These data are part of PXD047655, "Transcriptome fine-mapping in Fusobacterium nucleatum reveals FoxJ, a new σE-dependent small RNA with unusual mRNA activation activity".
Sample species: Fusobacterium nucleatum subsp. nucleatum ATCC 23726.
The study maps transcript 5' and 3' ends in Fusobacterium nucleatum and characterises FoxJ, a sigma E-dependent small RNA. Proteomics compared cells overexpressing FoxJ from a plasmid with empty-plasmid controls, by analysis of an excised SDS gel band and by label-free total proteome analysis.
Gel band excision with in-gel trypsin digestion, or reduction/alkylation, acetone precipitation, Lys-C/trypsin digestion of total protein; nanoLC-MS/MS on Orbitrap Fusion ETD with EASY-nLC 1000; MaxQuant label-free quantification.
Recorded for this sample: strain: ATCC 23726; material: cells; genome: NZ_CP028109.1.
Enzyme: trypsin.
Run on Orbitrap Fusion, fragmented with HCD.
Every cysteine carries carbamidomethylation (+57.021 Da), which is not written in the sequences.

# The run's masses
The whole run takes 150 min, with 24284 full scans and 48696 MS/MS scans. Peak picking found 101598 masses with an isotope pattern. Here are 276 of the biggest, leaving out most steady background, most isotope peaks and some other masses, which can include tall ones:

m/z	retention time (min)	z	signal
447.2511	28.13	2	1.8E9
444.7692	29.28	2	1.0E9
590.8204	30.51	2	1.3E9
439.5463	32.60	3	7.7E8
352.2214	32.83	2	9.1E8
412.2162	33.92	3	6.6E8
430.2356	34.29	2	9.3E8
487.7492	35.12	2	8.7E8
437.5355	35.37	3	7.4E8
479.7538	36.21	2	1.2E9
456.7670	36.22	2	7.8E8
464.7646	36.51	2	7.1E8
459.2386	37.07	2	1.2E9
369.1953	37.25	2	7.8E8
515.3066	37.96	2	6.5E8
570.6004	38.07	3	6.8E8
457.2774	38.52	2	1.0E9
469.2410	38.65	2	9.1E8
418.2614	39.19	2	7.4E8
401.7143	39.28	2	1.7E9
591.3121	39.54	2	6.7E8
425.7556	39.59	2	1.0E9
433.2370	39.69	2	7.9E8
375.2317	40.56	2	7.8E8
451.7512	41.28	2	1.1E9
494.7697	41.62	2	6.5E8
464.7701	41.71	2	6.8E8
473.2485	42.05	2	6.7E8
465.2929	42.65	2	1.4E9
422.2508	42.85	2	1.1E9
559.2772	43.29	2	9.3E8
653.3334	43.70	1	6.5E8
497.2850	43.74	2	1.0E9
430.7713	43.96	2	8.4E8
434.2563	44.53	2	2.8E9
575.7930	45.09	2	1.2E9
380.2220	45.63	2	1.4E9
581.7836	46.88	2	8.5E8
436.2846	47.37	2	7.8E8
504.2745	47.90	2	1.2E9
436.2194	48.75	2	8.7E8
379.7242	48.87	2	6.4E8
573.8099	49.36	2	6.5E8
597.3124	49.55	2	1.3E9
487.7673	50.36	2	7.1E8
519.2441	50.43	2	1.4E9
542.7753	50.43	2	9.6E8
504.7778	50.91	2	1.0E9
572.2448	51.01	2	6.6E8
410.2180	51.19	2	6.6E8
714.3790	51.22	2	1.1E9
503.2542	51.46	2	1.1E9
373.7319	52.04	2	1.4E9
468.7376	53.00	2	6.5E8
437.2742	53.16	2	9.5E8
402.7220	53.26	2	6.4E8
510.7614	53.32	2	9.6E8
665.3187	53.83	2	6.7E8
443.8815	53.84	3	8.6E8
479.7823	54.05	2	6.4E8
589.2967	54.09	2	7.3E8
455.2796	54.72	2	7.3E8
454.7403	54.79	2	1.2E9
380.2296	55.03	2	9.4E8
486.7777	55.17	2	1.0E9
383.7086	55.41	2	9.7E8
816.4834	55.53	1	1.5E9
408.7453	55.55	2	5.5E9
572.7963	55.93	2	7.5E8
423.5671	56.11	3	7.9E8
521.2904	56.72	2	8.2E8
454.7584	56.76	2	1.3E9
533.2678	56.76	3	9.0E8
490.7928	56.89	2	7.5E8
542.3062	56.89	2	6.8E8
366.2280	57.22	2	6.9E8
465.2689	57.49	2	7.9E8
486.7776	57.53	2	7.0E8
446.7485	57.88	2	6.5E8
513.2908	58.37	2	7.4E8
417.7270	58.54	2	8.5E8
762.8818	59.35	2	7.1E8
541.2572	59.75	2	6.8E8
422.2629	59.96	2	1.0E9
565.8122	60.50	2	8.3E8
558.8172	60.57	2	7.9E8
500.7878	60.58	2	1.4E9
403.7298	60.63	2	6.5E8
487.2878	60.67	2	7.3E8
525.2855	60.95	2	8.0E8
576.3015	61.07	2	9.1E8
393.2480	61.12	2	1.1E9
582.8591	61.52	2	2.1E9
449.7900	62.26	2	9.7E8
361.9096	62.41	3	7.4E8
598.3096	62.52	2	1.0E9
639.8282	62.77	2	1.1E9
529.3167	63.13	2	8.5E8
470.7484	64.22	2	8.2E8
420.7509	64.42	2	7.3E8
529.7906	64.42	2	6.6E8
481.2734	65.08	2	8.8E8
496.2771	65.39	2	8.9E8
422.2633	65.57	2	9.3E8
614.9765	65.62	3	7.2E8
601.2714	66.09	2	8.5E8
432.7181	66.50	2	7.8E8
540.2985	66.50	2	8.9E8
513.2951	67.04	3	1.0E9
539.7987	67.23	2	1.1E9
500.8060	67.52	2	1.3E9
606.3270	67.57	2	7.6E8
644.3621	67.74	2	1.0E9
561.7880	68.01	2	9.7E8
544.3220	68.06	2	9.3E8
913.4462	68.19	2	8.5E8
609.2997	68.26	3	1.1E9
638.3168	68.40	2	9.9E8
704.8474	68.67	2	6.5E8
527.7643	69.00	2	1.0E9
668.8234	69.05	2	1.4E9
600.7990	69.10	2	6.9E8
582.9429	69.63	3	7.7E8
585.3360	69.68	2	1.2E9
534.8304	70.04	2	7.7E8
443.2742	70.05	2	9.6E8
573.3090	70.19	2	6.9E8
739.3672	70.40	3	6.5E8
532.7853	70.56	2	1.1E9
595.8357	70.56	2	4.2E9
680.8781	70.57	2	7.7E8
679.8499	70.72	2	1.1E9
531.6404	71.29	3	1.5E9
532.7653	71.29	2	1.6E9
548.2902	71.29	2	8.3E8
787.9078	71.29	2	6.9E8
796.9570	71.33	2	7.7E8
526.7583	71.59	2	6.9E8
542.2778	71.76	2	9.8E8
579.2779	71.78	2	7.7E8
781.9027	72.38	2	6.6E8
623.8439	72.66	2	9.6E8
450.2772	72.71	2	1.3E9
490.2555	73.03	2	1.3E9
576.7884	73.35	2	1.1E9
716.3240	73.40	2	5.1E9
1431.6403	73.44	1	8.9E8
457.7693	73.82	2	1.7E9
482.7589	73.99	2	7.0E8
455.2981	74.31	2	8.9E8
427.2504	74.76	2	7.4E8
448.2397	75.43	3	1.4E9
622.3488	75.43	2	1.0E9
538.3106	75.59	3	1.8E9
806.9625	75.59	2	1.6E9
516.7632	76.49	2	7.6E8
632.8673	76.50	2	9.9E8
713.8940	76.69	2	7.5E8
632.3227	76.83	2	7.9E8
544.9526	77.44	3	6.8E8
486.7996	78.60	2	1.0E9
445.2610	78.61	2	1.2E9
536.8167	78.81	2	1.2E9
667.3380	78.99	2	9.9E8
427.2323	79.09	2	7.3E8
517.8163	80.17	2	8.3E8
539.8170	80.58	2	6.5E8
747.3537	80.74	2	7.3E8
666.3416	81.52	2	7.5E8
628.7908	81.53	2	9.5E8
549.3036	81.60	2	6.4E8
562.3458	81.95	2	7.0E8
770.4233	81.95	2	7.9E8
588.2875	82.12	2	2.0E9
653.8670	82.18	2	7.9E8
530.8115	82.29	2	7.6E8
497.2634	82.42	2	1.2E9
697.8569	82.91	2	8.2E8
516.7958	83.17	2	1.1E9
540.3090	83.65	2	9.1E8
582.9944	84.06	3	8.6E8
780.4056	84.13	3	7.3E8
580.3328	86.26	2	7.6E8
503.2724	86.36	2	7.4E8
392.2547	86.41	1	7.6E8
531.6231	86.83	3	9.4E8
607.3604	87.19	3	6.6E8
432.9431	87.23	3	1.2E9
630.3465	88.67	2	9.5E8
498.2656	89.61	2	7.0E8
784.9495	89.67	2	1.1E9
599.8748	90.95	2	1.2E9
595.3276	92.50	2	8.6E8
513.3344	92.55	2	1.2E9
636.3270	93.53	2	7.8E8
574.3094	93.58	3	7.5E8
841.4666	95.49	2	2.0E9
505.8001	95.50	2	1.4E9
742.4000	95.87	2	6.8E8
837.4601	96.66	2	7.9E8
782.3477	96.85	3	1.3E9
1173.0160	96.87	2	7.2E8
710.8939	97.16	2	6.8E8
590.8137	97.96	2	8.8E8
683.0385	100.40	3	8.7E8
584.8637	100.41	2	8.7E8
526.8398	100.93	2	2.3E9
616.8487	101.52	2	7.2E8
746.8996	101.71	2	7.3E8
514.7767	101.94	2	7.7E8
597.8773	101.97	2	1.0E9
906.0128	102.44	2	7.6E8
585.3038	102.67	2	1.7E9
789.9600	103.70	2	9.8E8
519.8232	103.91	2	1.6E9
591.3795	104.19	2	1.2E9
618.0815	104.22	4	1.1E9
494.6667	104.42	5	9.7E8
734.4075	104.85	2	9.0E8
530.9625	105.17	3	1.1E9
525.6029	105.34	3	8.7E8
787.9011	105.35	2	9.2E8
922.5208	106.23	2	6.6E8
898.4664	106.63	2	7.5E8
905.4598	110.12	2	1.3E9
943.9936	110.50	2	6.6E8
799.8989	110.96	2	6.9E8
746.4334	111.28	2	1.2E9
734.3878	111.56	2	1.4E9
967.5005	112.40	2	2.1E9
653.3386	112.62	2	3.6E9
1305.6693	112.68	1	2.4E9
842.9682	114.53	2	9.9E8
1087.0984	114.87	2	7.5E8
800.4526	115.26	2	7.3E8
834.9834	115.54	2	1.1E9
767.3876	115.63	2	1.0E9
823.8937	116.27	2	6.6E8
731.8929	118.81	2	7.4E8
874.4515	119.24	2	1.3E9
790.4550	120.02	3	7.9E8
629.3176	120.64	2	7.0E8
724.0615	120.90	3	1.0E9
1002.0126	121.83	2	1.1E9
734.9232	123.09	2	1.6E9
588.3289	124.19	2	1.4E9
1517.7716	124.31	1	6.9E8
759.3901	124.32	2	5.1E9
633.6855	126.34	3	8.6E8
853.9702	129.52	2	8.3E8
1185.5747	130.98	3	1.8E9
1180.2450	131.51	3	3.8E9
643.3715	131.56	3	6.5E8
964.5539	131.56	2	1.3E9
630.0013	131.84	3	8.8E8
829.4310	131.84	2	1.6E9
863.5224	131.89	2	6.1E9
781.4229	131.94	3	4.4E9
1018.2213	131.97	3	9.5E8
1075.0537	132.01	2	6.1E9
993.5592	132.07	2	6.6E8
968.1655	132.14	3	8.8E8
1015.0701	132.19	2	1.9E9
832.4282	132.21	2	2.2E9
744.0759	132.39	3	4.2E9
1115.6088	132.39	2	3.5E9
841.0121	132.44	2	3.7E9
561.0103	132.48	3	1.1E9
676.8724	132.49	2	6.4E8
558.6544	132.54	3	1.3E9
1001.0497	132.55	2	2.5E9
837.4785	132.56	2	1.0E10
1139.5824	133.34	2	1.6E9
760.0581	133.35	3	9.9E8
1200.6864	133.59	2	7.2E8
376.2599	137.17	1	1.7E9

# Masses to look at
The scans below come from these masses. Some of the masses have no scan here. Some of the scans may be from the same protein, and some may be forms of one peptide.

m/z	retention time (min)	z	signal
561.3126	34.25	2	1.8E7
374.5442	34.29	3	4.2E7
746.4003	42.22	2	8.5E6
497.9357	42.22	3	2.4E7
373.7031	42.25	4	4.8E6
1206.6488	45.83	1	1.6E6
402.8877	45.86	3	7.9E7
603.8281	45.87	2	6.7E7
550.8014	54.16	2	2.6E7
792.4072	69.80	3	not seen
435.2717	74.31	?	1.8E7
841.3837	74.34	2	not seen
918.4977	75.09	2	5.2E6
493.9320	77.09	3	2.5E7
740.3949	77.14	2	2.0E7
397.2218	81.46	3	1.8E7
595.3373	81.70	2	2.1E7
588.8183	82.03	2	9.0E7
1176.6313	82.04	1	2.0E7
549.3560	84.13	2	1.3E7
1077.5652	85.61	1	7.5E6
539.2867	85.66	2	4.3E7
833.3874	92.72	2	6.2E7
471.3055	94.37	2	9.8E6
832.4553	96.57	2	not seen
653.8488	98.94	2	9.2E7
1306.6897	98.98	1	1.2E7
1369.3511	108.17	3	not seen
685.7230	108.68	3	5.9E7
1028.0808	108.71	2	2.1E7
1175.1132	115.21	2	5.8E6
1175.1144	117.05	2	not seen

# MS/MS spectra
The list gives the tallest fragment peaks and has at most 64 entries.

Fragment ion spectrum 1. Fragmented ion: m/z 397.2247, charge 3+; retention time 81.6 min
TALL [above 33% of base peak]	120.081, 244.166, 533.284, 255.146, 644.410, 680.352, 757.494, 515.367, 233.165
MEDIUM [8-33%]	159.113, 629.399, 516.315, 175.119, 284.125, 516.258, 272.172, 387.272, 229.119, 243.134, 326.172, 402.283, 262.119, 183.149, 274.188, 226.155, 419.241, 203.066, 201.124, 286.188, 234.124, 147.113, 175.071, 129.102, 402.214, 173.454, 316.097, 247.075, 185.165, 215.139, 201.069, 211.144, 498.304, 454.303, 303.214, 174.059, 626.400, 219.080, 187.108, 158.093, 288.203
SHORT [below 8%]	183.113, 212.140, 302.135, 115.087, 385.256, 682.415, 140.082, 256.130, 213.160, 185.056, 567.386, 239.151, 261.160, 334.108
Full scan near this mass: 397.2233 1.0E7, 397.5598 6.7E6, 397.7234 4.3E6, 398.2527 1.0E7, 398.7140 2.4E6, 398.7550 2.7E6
Peak annotations: y1-18 = 129.102; y1 = 147.113; a2 = 219.080; b2 = 247.075; y2-17 = 286.188; y2 = 303.214; b3-18 = 316.097; b3 = 334.108; y3-17 = 385.256; y3 = 402.283; y4 = 515.367; y5-18 = 626.400; y5 = 644.410; y6 = 757.494
Call: MDSVLELVRK
Probability: 99%
Protein: Pole-localizer protein TmaR (tmaR, Q8RG97)

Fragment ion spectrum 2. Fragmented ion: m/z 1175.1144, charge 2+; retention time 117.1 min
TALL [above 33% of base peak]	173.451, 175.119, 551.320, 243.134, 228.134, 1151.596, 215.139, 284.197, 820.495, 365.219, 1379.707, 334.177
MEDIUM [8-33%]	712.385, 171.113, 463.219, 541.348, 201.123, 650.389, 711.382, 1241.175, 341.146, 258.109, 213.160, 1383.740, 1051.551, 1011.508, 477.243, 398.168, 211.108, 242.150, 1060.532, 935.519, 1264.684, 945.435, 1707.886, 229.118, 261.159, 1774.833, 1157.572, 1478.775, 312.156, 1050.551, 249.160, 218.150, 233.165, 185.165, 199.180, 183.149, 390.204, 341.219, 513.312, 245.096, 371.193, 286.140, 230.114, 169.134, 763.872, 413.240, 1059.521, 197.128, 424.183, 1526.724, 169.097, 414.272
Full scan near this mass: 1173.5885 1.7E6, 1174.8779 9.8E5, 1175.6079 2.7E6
Peak annotations: b2 = 171.113; y2-17 = 201.123; y2 = 218.150; internal TGA = 230.114; b3 = 284.197; internal DGL = 286.140; internal SVF = 334.177; y3 = 365.219; internal IEQ = 371.193; b4 = 413.240; y5 = 551.320; y6 = 650.389; y8 = 820.495; y9 = 935.519; y10 = 1050.551; y10 isotope = 1051.551; y11 = 1151.596; y12 = 1264.684; y13 = 1379.707; y14 = 1478.775; y17 = 1707.886
Call: GIIEQTGATVDITDDGLVSVFAK
Probability: 99%
Protein: Polyribonucleotide nucleotidyltransferase (pnp, Q8RIA1)

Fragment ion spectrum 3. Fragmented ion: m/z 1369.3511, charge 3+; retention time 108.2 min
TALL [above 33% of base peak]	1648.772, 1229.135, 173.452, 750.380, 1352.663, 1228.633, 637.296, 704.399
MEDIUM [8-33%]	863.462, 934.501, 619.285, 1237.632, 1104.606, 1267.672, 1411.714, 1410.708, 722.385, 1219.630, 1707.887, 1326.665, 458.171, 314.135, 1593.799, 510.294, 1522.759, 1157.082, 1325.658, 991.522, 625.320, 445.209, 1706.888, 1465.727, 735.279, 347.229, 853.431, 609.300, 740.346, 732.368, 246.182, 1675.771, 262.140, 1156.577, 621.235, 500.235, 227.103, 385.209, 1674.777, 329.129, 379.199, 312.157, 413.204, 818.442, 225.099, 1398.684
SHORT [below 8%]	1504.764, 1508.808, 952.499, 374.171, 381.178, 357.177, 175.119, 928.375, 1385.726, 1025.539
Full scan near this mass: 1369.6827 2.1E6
Peak annotations: no ion series assigned
Call: no confident match

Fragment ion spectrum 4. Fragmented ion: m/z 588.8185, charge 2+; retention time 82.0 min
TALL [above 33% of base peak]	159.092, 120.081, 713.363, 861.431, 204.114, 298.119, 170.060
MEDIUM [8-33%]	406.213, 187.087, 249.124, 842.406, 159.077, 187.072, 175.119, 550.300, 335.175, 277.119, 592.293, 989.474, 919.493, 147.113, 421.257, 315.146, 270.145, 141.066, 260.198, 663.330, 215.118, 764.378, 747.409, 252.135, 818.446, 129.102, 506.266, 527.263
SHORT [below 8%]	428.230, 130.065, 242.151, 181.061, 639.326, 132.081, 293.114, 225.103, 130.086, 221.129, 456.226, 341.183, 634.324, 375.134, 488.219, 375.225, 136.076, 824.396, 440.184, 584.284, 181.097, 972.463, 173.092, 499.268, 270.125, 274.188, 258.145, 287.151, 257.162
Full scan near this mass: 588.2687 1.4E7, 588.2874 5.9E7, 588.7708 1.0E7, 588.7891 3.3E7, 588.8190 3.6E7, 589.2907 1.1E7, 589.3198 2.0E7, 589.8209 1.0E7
Peak annotations: y1-18 = 129.102; y1-17 = 130.086; y1 = 147.113; b3 = 258.145; y2 = 260.198; b4-18 = 341.183; y3 = 375.225; y4 = 506.266; y5 = 634.324; y6 = 747.409; y7 = 818.446; y8 = 919.493
Call: SGITALQMDIK
Probability: 90%
Protein: Polyribonucleotide nucleotidyltransferase (pnp, Q8RIA1)
Another precursor seems to contribute: GEFEYEFVR/2 at m/z 588.27, with y1 = 175.119; b2 = 187.072; y2 = 274.188; y3 = 421.257; y4 = 550.300; y5 = 713.363; y6 = 842.406; y7 = 989.474

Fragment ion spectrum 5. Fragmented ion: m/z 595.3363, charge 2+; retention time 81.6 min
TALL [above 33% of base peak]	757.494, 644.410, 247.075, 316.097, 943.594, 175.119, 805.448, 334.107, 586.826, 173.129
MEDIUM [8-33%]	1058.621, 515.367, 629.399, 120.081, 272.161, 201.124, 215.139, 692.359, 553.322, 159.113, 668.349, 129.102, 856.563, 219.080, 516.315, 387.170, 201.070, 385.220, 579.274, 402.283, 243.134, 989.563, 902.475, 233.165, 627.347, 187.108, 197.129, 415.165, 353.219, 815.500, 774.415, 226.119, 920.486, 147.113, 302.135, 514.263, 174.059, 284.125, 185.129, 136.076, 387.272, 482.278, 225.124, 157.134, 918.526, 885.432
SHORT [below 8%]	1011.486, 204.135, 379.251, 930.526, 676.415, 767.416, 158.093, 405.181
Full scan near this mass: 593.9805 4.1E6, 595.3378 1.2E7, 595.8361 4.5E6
Same neutral mass as scan 1, at another charge and at about the same time. Recurring here: that scan's b2, b3, y1, y3, y4, y5 and y6.
Peak annotations: y1-18 = 129.102; y1 = 147.113; internal SV-28 = 159.113; internal SV = 187.108; internal LE-28 = 215.139; a2 = 219.080; internal LE-18 = 225.124; internal LE = 243.134; b2 = 247.075; internal DSV-18 = 284.125; internal DSV = 302.135; b3-18 = 316.097; b3 = 334.107; y6^2 = 379.251; y3 = 402.283; b4-18 = 415.165; y4 = 515.367; parent-17^2 = 586.826; y5 = 644.410; y6 = 757.494; y7 = 856.563; y8 = 943.594; y9 = 1058.621
Call: MDSVLELVRK
Probability: 99%
Protein: Pole-localizer protein TmaR (tmaR, Q8RG97)

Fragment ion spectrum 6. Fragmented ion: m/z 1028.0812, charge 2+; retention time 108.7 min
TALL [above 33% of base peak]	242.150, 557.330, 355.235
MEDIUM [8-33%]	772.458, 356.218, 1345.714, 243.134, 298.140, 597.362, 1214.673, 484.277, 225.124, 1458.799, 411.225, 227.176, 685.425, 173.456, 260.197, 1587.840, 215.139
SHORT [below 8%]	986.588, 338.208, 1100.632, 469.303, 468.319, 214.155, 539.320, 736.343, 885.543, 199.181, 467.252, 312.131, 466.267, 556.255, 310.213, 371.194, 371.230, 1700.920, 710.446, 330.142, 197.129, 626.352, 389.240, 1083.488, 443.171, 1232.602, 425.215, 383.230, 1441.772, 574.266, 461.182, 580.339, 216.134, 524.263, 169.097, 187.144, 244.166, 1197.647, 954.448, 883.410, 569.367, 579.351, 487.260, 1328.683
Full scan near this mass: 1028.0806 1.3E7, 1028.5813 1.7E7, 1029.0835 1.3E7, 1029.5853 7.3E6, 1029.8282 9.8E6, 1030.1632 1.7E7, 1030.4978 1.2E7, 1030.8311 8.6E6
Peak annotations: internal PA = 169.097; internal TI-28 = 187.144; internal TI-18 = 197.129; internal IL-28 = 199.181; a2 = 214.155; internal TI = 215.139; internal SK = 216.134; b2-17 = 225.124; internal IL = 227.176; b2 = 242.150; internal LE = 243.134; y2 = 260.197; internal PAE = 298.140; internal NNT-18 = 312.131; internal NNT = 330.142; b3-17 = 338.208; b3 = 355.235; internal ILE = 356.218; y3-18 = 371.230; y3 = 389.240; internal PAEL = 411.225; internal MNNT = 461.182; b4 = 468.319; internal ILEL = 469.303; internal QILE = 484.277; internal LELM = 487.260; y5-18 = 539.320; y5 = 557.330; a5 = 569.367; b5-18 = 579.351; b5-17 = 580.339; b5 = 597.362; y6 = 685.425; b6 = 710.446; y7 = 772.458; y8 = 885.543; y9 = 986.588; y10 = 1100.632; y11-17 = 1197.647; y11 = 1214.673; y12-17 = 1328.683; y12 = 1345.714; y13-17 = 1441.772; y13 = 1458.799; y14 = 1587.840; y15 = 1700.920
Call: IQILELMNNTISKPAELK
Probability: 99%
Protein: Polyribonucleotide nucleotidyltransferase (pnp, Q8RIA1)

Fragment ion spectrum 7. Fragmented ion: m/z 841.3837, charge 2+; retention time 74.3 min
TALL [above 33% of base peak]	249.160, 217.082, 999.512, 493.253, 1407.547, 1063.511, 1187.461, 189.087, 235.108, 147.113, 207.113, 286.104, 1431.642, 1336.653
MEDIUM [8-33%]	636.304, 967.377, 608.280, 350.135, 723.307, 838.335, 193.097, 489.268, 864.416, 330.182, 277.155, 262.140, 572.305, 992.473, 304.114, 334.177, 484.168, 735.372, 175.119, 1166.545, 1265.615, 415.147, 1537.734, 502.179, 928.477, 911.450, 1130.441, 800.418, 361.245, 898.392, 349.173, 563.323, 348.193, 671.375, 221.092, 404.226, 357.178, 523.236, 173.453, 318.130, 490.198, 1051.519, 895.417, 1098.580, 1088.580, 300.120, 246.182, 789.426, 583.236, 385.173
Peak annotations: y1 = 147.113; a2 = 189.087; b2 = 217.082; y2 = 246.182; internal TDS-18 = 286.104; b3-18 = 300.120; internal TDS = 304.114; b3 = 318.130; internal QEV = 357.178; b4-18 = 415.147; y4 = 489.268; internal EVM[+15.9949]N = 490.198; b5-18 = 502.179; y5-64 = 572.305; y5 = 636.304; y6-64 = 671.375; y6 = 735.372; y7-64 = 800.418; y7 = 864.416; y8-64 = 928.477; y8 = 992.473; y9-64 = 999.512; y9 = 1063.511; y10-64 = 1098.580
Call: SETDSVAQEVM[+15.9949]NEVK
Probability: 99%
Protein: Adhesion protein FadA (C7Y58_02560, A0ABN5J1J2)

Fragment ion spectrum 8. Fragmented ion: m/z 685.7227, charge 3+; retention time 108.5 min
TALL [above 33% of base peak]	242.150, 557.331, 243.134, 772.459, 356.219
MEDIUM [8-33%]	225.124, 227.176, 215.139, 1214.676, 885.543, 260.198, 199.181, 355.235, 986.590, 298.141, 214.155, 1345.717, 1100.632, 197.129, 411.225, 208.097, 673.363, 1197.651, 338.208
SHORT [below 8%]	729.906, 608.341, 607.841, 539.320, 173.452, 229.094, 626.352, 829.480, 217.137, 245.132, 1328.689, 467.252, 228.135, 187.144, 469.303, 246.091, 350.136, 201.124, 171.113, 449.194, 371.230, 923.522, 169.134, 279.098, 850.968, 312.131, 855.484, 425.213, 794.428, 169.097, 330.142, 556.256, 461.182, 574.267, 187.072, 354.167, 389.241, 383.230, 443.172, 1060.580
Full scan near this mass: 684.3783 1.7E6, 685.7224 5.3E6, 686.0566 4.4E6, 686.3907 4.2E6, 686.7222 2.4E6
The same neutral mass as scan 6, at another charge and at about the same time. Shared peaks include scan 6's y3, y5, y7, y8, y9, y10, y11 and y12.
Peak annotations: internal PA = 169.097; internal TI-28 = 187.144; internal TI-18 = 197.129; internal IL-28 = 199.181; internal IS = 201.124; a2 = 214.155; internal TI = 215.139; internal LM-28 = 217.137; b2-17 = 225.124; internal IL = 227.176; internal NN = 229.094; b2 = 242.150; internal LE = 243.134; internal LM = 245.132; internal MN = 246.091; y2 = 260.198; internal PAE = 298.141; internal NNT-18 = 312.131; internal NNT = 330.142; b3-17 = 338.208; b3 = 355.235; internal ILE = 356.219; y3-18 = 371.230; y3 = 389.241; internal PAEL = 411.225; internal MNNT = 461.182; internal ILEL = 469.303; y5-18 = 539.320; y5 = 557.331; y11^2 = 607.841; y11^2 isotope = 608.341; y12^2 = 673.363; y13^2 = 729.906; y7 = 772.459; y14^2 = 794.428; y15^2 = 850.968; y8 = 885.543; y9 = 986.590; y10 = 1100.632; y11-17 = 1197.651; y11 = 1214.676; y12-17 = 1328.689; y12 = 1345.717
Call: IQILELMNNTISKPAELK
Probability: 99%
Protein: Polyribonucleotide nucleotidyltransferase (pnp, Q8RIA1)

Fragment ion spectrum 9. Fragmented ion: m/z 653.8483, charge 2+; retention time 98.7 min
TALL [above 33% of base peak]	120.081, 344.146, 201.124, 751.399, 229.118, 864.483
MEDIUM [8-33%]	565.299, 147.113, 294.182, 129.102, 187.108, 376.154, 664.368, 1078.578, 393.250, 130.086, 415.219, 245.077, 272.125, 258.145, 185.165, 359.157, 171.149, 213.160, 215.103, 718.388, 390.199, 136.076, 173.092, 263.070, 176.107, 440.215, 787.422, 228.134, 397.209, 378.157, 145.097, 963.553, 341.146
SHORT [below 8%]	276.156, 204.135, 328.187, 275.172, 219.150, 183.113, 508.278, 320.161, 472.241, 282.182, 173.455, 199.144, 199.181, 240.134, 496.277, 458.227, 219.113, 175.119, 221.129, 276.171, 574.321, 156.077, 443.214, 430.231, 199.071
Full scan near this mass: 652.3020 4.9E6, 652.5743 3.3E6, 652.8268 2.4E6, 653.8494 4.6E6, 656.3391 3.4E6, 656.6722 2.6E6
Peak annotations: imm(F) = 120.081; y1-18 = 129.102; y1-17 = 130.086; y1 = 147.113; internal VL-28 = 185.165; internal SV = 187.108; a2 = 201.124; internal VL = 213.160; internal DV = 215.103; b2 = 229.118; internal ED = 245.077; internal VGD = 272.125; y2-18 = 276.171; y2 = 294.182; internal DVL = 328.187; b3 = 344.146; internal SVGD = 359.157; y3 = 393.250; a4 = 415.219; b4 = 443.214; y4 = 508.278; y5 = 565.299; y6 = 664.368; y7 = 751.399; y8 = 864.483; y9 = 963.553; y10 = 1078.578
Call: VEDVLSVGDVFK
Probability: 99%
Protein: Polyribonucleotide nucleotidyltransferase (pnp, Q8RIA1)

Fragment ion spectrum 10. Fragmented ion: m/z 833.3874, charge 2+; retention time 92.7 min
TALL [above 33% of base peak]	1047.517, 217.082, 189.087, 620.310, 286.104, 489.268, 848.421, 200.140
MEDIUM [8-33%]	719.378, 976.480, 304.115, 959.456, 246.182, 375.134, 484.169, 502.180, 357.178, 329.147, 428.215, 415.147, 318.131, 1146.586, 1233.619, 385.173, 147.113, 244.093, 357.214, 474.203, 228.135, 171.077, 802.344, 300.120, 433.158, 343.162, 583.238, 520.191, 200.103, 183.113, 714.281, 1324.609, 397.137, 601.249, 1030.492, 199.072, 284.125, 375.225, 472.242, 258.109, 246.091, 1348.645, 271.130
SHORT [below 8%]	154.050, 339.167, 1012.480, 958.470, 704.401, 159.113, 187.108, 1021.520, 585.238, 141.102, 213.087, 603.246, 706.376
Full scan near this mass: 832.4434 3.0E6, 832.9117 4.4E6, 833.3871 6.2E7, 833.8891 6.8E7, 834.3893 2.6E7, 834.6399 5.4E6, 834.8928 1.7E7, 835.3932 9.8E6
Against scan 7, this peptide measures about 15.99 Da lighter. The peaks in common include that scan's b2, b3, y1, y2 and y4. Moved by the same mass: that scan's y5 to 620.310, y6 to 719.378, y7 to 848.421, y8 to 976.480, y9 to 1047.517.
Peak annotations: y1 = 147.113; internal SV-28 = 159.113; internal SV = 187.108; a2 = 189.087; b2-18 = 199.072; internal AQ = 200.103; b2 = 217.082; internal NE = 244.093; internal MN = 246.091; y2 = 246.182; internal QE = 258.109; internal TDS-18 = 286.104; b3-18 = 300.120; internal TDS = 304.115; b3 = 318.131; internal AQE = 329.147; internal QEV-18 = 339.167; internal NEV = 343.162; internal QEV = 357.178; y3-18 = 357.214; internal MNE = 375.134; y3 = 375.225; b4-18 = 415.147; internal VAQE = 428.215; b4 = 433.158; y4-17 = 472.242; internal EVMN = 474.203; y4 = 489.268; b5-18 = 502.180; b5 = 520.191; b6-18 = 601.249; y5 = 620.310; y6 = 719.378; y7 = 848.421; y8-18 = 958.470; y8-17 = 959.456; y8 = 976.480; y9-17 = 1030.492; y9 = 1047.517; y10 = 1146.586; y11 = 1233.619; y12 = 1348.645
Call: SETDSVAQEVMNEVK
Probability: 99%
Protein: Adhesion protein FadA (C7Y58_02560, A0ABN5J1J2)

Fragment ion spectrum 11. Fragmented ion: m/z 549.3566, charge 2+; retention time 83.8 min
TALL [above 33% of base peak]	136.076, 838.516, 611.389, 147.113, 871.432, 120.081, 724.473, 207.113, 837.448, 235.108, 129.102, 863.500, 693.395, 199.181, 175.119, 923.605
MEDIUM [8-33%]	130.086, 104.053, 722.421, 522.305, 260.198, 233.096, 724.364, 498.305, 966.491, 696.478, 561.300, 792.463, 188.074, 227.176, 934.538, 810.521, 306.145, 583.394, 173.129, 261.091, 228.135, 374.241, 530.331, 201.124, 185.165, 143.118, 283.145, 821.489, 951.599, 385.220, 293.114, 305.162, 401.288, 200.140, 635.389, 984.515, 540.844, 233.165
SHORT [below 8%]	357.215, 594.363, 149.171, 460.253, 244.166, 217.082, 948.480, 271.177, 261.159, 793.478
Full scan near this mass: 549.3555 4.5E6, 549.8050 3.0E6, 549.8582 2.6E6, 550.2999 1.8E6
Peak annotations: y1-18 = 129.102; y1-17 = 130.086; y1 = 147.113; y4^2 = 244.166; y2 = 260.198; y3-17 = 357.215; y3 = 374.241; b3 = 385.220; b4 = 498.305; parent-17^2 = 540.844; a5 = 583.394; b5-17 = 594.363; b5 = 611.389; a6 = 696.478; b6 = 724.473; a7 = 810.521; b7-17 = 821.489; b7 = 838.516; a8 = 923.605; b8 = 951.599
Call: RVELLLNLK
Probability: 99%
Protein: Pole-localizer protein TmaR (tmaR, Q8RG97)

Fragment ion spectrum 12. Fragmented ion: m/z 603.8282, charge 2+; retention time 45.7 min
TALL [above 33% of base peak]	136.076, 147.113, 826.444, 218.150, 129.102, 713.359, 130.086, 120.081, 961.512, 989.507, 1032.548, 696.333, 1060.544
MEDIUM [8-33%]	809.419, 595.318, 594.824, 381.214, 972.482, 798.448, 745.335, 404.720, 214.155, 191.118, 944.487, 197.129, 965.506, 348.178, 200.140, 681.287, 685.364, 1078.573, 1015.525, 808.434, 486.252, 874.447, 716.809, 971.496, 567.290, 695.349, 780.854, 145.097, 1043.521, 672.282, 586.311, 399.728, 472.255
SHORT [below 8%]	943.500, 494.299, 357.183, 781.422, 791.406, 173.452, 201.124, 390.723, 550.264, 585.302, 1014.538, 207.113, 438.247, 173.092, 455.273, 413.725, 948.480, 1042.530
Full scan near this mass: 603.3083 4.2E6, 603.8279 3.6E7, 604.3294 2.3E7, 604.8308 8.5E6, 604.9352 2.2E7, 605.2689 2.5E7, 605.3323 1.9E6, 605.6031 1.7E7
Peak annotations: y1-18 = 129.102; y1-17 = 130.086; imm(Y) = 136.076; y1 = 147.113; y2-18 = 200.140; y2-17 = 201.124; a2 = 214.155; y2 = 218.150; b6-18^2 = 348.178; b6^2 = 357.183; y3 = 381.214; b7-18^2 = 404.720; b7^2 = 413.725; b4-17 = 438.247; b4 = 455.273; b8-18^2 = 486.252; y4 = 494.299; b5-17 = 567.290; parent-18^2 = 594.824; parent-17^2 = 595.318; a6 = 685.364; b6-18 = 695.349; b6-17 = 696.333; b6 = 713.359; a7 = 798.448; b7-18 = 808.434; b7-17 = 809.419; b7 = 826.444; y8-17 = 948.480; a8 = 961.512; y8 = 965.506; b8-18 = 971.496; b8-17 = 972.482; b8 = 989.507; a9 = 1032.548; b9-18 = 1042.530; b9-17 = 1043.521; b9 = 1060.544
Call: QLGREELYAK
Probability: 99%
Protein: Adhesion protein FadA (C7Y58_02560, A0ABN5J1J2)

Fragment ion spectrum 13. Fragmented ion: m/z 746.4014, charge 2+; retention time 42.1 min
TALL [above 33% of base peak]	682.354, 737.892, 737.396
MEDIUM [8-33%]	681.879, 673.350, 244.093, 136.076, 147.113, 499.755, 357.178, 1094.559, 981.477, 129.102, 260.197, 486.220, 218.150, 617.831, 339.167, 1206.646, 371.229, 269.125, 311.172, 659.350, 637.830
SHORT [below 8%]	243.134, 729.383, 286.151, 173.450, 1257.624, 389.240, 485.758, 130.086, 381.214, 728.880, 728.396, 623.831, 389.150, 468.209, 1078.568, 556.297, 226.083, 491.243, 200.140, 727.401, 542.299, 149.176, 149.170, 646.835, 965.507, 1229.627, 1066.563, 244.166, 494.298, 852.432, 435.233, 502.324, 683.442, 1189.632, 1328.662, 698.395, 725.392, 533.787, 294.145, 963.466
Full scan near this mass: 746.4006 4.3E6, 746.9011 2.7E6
Against scan 12, the neutral mass is about 285.15 Da heavier. The peaks in common include scan 12's y1, y2, y3, y4 and y8. Shifted by that mass, divided by the ion's charge: that scan's b6^2 to 499.755 (b8^2 here), b7^2 to 556.297 (b9^2 here).
Peak annotations: y1-18 = 129.102; y1-17 = 130.086; imm(Y) = 136.076; y1 = 147.113; y2-18 = 200.140; y2 = 218.150; internal EL = 243.134; b2-17 = 269.125; b2 = 286.151; y3 = 381.214; b7^2 = 435.233; b8-17^2 = 491.243; y4 = 494.298; b8^2 = 499.755; b9^2 = 556.297; b10^2 = 637.830; b11^2 = 673.350; y11^2 = 681.879; parent-18^2 = 737.396; parent-17^2 = 737.892; b7-17 = 852.432; y8 = 965.507; b8-17 = 981.477; b9-17 = 1094.559; y10-17 = 1189.632; y10 = 1206.646; b10-17 = 1257.624; b11-17 = 1328.662
Call: ERQLGREELYAK
Probability: 99%
Protein: Adhesion protein FadA (C7Y58_02560, A0ABN5J1J2)

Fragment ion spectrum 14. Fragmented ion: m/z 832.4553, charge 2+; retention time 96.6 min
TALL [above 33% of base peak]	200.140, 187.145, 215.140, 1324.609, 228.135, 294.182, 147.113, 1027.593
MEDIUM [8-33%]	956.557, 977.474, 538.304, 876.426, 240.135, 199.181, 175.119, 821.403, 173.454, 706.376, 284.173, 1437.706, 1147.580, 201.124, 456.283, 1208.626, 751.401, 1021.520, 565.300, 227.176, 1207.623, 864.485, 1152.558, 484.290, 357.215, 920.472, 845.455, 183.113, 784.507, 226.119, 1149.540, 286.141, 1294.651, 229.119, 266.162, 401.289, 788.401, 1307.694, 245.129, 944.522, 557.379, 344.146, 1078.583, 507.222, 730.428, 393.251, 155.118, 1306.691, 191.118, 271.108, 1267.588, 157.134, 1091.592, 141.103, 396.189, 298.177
Peak annotations: y1 = 147.113; a2 = 201.124; b2 = 229.119; y2 = 294.182; b3 = 357.215; y3 = 393.251; b4 = 456.283; y5 = 565.300; y7 = 751.401; y8 = 864.485; y10 = 1078.583; y11 = 1207.623; y11 isotope = 1208.626; y12 = 1306.691; y12 isotope = 1307.694
Call: VEKVEDVLSVGDVFK with an M+1 precursor
Probability: 99%
Protein: Polyribonucleotide nucleotidyltransferase (pnp, Q8RIA1)

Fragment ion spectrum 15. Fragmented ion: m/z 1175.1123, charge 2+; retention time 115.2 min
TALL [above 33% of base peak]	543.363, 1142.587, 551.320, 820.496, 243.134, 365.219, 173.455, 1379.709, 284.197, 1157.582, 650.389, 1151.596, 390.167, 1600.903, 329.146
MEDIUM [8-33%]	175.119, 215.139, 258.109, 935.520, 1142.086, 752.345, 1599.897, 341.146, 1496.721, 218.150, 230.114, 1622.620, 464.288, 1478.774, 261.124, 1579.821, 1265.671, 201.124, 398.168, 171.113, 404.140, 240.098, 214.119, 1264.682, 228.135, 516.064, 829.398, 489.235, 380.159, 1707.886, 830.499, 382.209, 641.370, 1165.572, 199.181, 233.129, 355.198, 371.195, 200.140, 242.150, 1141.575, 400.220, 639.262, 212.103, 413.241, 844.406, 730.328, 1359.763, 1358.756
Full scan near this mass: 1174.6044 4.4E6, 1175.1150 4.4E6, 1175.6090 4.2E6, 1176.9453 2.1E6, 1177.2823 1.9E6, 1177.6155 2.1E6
The same precursor as scan 2, but 2 min earlier. The peaks in common include scan 2's y6, y8, y9, y11, y12, y13, y14 and y17.
Peak annotations: b2 = 171.113; y2-18 = 200.140; y2-17 = 201.124; internal TGA-18 = 212.103; y2 = 218.150; internal TGA = 230.114; b3 = 284.197; y3 = 365.219; internal IEQ = 371.195; b4 = 413.241; y4 = 464.288; y5 = 551.320; y6 = 650.389; y8 = 820.496; y9 = 935.520; y11 = 1151.596; y12 = 1264.682; y13 = 1379.709; y14 = 1478.774; y15 = 1579.821; y17 = 1707.886
Call: GIIEQTGATVDITDDGLVSVFAK
Probability: 99%
Protein: Polyribonucleotide nucleotidyltransferase (pnp, Q8RIA1)

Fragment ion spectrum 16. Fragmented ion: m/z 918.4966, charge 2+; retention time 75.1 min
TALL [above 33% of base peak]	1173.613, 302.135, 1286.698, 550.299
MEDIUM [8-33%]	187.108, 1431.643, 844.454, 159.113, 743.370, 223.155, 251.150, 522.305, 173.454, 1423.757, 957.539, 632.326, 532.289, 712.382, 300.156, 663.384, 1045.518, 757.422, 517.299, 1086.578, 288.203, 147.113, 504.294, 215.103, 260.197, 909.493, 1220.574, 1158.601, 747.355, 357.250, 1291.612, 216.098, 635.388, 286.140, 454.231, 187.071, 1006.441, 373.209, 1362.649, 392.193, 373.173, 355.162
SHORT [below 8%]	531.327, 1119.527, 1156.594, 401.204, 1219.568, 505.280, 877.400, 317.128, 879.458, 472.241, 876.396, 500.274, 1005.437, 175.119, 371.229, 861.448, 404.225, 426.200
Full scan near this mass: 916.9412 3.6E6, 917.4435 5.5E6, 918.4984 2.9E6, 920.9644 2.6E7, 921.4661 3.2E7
Peak annotations: y1 = 147.113; b2 = 187.071; internal LH-28 = 223.155; internal LH = 251.150; b3 = 300.156; a5 = 522.305; y4 = 531.327; b5-18 = 532.289; b5 = 550.299; a6 = 635.388; b6 = 663.384; y12^2 = 712.382; y6 = 757.422; y7 = 844.454; b8-18 = 861.448; b8 = 879.458; parent-18^2 = 909.493; y8 = 957.539; y9 = 1086.578; y10-17 = 1156.594; y10 = 1173.613; y11 = 1286.698; y12 = 1423.757
Call: EGLLHISEISPERVEK
Probability: 99%
Protein: Polyribonucleotide nucleotidyltransferase (pnp, Q8RIA1)

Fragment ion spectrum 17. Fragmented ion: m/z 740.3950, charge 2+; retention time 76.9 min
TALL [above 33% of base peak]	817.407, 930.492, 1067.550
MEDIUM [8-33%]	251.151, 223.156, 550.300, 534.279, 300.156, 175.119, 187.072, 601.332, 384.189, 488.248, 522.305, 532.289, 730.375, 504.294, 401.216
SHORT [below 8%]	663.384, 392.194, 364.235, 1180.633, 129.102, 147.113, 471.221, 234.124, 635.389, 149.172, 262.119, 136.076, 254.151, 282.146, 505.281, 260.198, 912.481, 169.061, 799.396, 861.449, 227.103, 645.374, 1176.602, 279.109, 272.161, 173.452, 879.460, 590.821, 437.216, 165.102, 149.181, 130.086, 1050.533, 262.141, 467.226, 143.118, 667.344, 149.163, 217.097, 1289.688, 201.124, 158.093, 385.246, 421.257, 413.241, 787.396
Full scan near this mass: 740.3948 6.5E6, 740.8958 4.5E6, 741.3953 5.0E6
Relative to scan 16, this peptide measures about 356.20 Da lighter. Recurring here: scan 16's b2, b3, b5, b6 and b8. Moved by the same mass: that scan's y4 to 175.119 (y1 here), y6 to 401.216 (y3 here), y7 to 488.248 (y4 here), y8 to 601.332 (y5 here), y9 to 730.375 (y6 here).
Peak annotations: y1-17 = 158.093; b2-18 = 169.061; y1 = 175.119; b2 = 187.072; internal IS = 201.124; internal LH-28 = 223.156; internal PE = 227.103; internal LH = 251.151; a3 = 272.161; b3-18 = 282.146; b3 = 300.156; internal LLH = 364.235; y3-17 = 384.189; a4 = 385.246; y3 = 401.216; b4 = 413.241; internal GLLH = 421.257; internal HISE = 467.226; y4-17 = 471.221; y4 = 488.248; a5 = 522.305; b5-18 = 532.289; y9^2 = 534.279; b5 = 550.300; y10^2 = 590.821; y5 = 601.332; a6 = 635.389; b6-18 = 645.374; b6 = 663.384; y6 = 730.375; y7-18 = 799.396; y7 = 817.407; b8-18 = 861.449; b8 = 879.460; y8-18 = 912.481; y8 = 930.492; y9-17 = 1050.533; y9 = 1067.550; y10 = 1180.633
Call: EGLLHISEISPER
Probability: 99%
Protein: Polyribonucleotide nucleotidyltransferase (pnp, Q8RIA1)

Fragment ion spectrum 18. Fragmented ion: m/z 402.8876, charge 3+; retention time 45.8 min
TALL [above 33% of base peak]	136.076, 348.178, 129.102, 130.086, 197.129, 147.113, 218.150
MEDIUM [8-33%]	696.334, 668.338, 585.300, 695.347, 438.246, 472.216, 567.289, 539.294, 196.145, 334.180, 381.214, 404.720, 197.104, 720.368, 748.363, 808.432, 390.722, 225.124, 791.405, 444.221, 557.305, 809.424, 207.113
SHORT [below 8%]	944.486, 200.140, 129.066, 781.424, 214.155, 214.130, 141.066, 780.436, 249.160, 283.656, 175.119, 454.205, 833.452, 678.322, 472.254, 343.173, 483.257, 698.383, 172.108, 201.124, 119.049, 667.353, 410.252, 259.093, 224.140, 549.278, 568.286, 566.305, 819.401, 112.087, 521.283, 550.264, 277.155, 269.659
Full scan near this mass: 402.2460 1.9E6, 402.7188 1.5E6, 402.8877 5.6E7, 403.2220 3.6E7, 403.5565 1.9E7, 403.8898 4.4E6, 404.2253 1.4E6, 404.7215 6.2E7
The same neutral mass as scan 12, in a different charge state and at about the same time. The peaks in common include scan 12's y1, y2 and y3.
Peak annotations: imm(R-17) = 112.087; y1-18 = 129.102; y1-17 = 130.086; imm(Y) = 136.076; y1 = 147.113; y2-18 = 200.140; y2-17 = 201.124; internal GR = 214.130; a2 = 214.155; y2 = 218.150; b2-18 = 224.140; b2-17 = 225.124; internal LY-28 = 249.160; internal EE = 259.093; internal LY = 277.155; b5-18^2 = 283.656; internal GRE = 343.173; b6-18^2 = 348.178; y3 = 381.214; b7-18^2 = 404.720; b4-17 = 438.246; internal GREE = 472.216; y8^2 = 483.257; b5-18 = 566.305; b5-17 = 567.289; b6-18 = 695.347; b6-17 = 696.334; b7-18 = 808.432; b7-17 = 809.424
Call: QLGREELYAK
Probability: 90%
Protein: Adhesion protein FadA (C7Y58_02560, A0ABN5J1J2)

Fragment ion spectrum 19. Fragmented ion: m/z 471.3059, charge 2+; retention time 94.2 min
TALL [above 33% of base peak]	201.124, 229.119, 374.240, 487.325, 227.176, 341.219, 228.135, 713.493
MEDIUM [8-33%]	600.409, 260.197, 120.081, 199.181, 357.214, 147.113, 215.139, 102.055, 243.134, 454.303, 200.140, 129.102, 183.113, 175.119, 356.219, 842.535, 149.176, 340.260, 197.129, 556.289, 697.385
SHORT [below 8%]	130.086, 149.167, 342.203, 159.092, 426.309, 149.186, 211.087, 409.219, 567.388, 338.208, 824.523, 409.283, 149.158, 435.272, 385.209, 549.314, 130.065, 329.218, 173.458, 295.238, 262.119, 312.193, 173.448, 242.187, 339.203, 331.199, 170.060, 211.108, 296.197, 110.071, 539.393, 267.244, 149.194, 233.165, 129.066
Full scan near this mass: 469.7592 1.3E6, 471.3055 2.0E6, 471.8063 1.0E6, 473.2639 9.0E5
Compared with scan 11, this peptide measures about 156.10 Da lighter. Recurring here: scan 11's y1, y2 and y3. Moved by the same mass: scan 11's b3 to 229.119 (b2 here), b4 to 342.203 (b3 here).
Peak annotations: imm(E) = 102.055; y1-18 = 129.102; y1-17 = 130.086; y1 = 147.113; internal LL-28 = 199.181; internal LN-28 = 200.140; a2 = 201.124; b2-18 = 211.108; internal EL-28 = 215.139; internal LL = 227.176; internal LN = 228.135; b2 = 229.119; y2-18 = 242.187; internal EL = 243.134; y2 = 260.197; internal ELL-18 = 338.208; internal LLL = 340.260; internal LLN = 341.219; b3 = 342.203; internal ELL = 356.219; y3-17 = 357.214; y3 = 374.240; internal LLLN = 454.303; y4 = 487.325; y5 = 600.409; y6 = 713.493; y7-18 = 824.523; y7 = 842.535
Call: VELLLNLK
Probability: 99%
Protein: Pole-localizer protein TmaR (tmaR, Q8RG97)

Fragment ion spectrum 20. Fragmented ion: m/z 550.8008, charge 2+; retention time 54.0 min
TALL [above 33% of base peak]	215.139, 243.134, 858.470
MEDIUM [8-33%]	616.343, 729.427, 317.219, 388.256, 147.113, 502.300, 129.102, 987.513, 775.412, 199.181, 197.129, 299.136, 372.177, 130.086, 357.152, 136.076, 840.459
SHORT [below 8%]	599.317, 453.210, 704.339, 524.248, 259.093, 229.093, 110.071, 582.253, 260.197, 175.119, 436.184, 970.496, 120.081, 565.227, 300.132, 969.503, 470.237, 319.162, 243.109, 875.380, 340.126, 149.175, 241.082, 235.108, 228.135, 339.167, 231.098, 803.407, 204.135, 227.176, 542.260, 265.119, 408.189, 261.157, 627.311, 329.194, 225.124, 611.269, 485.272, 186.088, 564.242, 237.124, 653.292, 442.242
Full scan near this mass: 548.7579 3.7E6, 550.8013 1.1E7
Peak annotations: y1-18 = 129.102; y1-17 = 130.086; y1 = 147.113; internal NA = 186.088; a2 = 215.139; b2-18 = 225.124; internal LN = 228.135; internal NN = 229.093; internal EE-28 = 231.098; internal EE-18 = 241.082; internal NAG = 243.109; b2 = 243.134; internal EE = 259.093; y2 = 260.197; internal NNA = 300.132; y3 = 317.219; internal NNAG = 357.152; b3 = 372.177; y4 = 388.256; y5-17 = 485.272; y5 = 502.300; y6-17 = 599.317; y6 = 616.343; y7 = 729.427; y8-18 = 840.459; y8 = 858.470; y9-18 = 969.503; y9 = 987.513
Call: LEELNNAGIK
Probability: 99%
Protein: Lipoprotein (HMPREF0397_1640, D5REK5)

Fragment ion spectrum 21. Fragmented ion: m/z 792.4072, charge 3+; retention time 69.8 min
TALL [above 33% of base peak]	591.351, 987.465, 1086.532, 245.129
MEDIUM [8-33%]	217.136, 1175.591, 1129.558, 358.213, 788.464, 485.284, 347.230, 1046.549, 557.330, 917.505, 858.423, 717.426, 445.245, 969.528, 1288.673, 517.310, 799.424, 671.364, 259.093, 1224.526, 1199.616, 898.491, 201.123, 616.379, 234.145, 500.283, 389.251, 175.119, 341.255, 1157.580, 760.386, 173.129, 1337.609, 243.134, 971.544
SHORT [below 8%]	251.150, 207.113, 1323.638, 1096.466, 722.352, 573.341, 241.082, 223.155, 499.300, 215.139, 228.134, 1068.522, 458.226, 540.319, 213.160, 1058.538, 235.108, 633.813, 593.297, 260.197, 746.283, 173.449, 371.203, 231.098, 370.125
Peak annotations: b3 = 341.255; internal QNK = 371.203; y3 = 389.251; y4-18 = 499.300; y4-17 = 500.283; y4 = 517.310; b5 = 557.330; y5 = 616.379; y6 = 717.426; y7 = 788.464; b8 = 858.423; y8 = 917.505; b9 = 987.465; y9 = 1046.549; a10 = 1058.538; b10-18 = 1068.522; b10 = 1086.532; y10-18 = 1157.580; y10 = 1175.591; b11 = 1199.616; y11 = 1288.673
Call: KLVTDN[+0.9840]GEEVIEEEATVQNKK with an M+1 precursor
Probability: 90%
Protein: Lipoprotein (HMPREF0397_1640, D5REK5)

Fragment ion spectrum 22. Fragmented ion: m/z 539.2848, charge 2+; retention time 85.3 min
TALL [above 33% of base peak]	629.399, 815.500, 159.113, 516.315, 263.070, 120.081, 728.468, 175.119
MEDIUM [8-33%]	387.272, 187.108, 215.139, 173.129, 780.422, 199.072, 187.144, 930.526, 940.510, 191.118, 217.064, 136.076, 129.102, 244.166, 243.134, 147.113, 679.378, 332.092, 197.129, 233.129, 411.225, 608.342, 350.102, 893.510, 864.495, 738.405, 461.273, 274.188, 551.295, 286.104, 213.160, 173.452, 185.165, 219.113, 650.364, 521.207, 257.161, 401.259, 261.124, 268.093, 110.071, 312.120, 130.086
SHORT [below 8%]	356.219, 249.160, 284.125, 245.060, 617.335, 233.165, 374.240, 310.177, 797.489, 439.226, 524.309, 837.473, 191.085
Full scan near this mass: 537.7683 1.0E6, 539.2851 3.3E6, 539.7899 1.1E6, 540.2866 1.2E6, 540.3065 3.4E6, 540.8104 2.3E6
Peak annotations: y1 = 175.119; b2-64 = 199.072; b2-18 = 245.060; y2-17 = 257.161; b2 = 263.070; y2 = 274.188; b3-64 = 286.104; b3-18 = 332.092; b3 = 350.102; internal LEL = 356.219; y3 = 387.272; y4 = 516.315; y5 = 629.399; y6 = 728.468; y7-18 = 797.489; y7 = 815.500; y8 = 930.526
Call: M[+15.9949]DSVLELVR
Probability: 99%
Protein: Pole-localizer protein TmaR (tmaR, Q8RG97)

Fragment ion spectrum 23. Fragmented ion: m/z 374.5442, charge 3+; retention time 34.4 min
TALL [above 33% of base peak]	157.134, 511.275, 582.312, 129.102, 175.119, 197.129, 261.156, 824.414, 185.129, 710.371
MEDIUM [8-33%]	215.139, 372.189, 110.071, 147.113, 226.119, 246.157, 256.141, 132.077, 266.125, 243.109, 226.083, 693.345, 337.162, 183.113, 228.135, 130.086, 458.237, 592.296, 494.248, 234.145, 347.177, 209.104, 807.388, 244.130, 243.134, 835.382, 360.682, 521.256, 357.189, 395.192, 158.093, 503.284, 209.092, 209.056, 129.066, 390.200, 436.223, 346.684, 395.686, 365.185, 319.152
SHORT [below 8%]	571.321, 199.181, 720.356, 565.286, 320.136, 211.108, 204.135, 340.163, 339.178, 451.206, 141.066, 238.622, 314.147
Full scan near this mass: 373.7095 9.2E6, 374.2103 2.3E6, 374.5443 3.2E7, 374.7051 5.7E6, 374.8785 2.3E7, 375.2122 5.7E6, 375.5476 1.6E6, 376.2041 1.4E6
Peak annotations: imm(H) = 110.071; a2 = 157.134; y1-17 = 158.093; y1 = 175.119; b2 = 185.129; internal AH = 209.104; internal LN = 228.135; internal NQ = 243.109; y2 = 246.157; y4^2 = 256.141; internal HQ = 266.125; internal NQA = 314.147; internal QAH = 337.162; y6-17^2 = 347.177; y3-17 = 357.189; internal NQAH = 451.206; y4-17 = 494.248; y4 = 511.275; y5-17 = 565.286; y5 = 582.312; y6-17 = 693.345; y6 = 710.371; y7-17 = 807.388; y7 = 824.414
Call: IALNQAHQAR
Probability: 99%
Protein: Polyribonucleotide nucleotidyltransferase (pnp, Q8RIA1)

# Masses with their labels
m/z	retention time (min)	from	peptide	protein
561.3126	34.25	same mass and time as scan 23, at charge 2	IALNQAHQAR	pnp
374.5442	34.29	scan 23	IALNQAHQAR	pnp
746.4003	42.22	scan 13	ERQLGREELYAK	Adhesion protein FadA (A0ABN5J1J2)
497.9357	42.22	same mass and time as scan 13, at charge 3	ERQLGREELYAK	Adhesion protein FadA (A0ABN5J1J2)
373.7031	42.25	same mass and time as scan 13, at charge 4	ERQLGREELYAK	Adhesion protein FadA (A0ABN5J1J2)
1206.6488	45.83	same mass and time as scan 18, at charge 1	QLGREELYAK	Adhesion protein FadA (A0ABN5J1J2)
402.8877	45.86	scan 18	QLGREELYAK	Adhesion protein FadA (A0ABN5J1J2)
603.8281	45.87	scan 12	QLGREELYAK	Adhesion protein FadA (A0ABN5J1J2)
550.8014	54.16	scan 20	LEELNNAGIK	Lipoprotein (D5REK5)
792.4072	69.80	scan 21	KLVTDN[+0.9840]GEEVIEEEATVQNKK with an M+1 precursor	Lipoprotein (D5REK5)
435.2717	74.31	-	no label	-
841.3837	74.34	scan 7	SETDSVAQEVM[+15.9949]NEVK	Adhesion protein FadA (A0ABN5J1J2)
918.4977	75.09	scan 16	EGLLHISEISPERVEK	pnp
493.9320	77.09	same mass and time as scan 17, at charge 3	EGLLHISEISPER	pnp
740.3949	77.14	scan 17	EGLLHISEISPER	pnp
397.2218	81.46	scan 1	MDSVLELVRK	tmaR
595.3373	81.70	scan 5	MDSVLELVRK	tmaR
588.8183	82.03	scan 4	SGITALQMDIK	pnp
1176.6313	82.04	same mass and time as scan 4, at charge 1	SGITALQMDIK	pnp
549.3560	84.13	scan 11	RVELLLNLK	tmaR
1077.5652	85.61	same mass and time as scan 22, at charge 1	M[+15.9949]DSVLELVR	tmaR
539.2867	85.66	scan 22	M[+15.9949]DSVLELVR	tmaR
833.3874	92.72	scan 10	SETDSVAQEVMNEVK	Adhesion protein FadA (A0ABN5J1J2)
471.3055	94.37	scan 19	VELLLNLK	tmaR
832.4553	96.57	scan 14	VEKVEDVLSVGDVFK with an M+1 precursor	pnp
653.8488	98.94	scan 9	VEDVLSVGDVFK	pnp
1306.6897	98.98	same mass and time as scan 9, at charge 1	VEDVLSVGDVFK	pnp
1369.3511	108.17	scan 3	no label	-
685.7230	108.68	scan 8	IQILELMNNTISKPAELK	pnp
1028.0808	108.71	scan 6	IQILELMNNTISKPAELK	pnp
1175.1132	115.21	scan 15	GIIEQTGATVDITDDGLVSVFAK	pnp
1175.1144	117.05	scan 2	GIIEQTGATVDITDDGLVSVFAK	pnp

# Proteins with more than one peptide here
- Scans 1, 5, 11, 19 and 22: 4 peptides of Pole-localizer protein TmaR (tmaR, Q8RG97). These scans cover residues 1-10 and 34-42 of its 98 residues.
- Scans 2, 4, 6, 8, 9, 14, 15, 16, 17 and 23: 8 peptides of Polyribonucleotide nucleotidyltransferase (pnp, Q8RIA1). These scans cover residues 513-523, 534-561, 590-612 and 658-685 of its 703 residues.
- Scans 7, 10, 12, 13 and 18: 3 peptides of Adhesion protein FadA (C7Y58_02560, A0ABN5J1J2). These scans cover residues 20-34 and 70-81 of its 131 residues.
- Scans 20 and 21: 2 peptides of Lipoprotein (HMPREF0397_1640, D5REK5). These scans cover residues 51-71 and 120-129 of its 129 residues.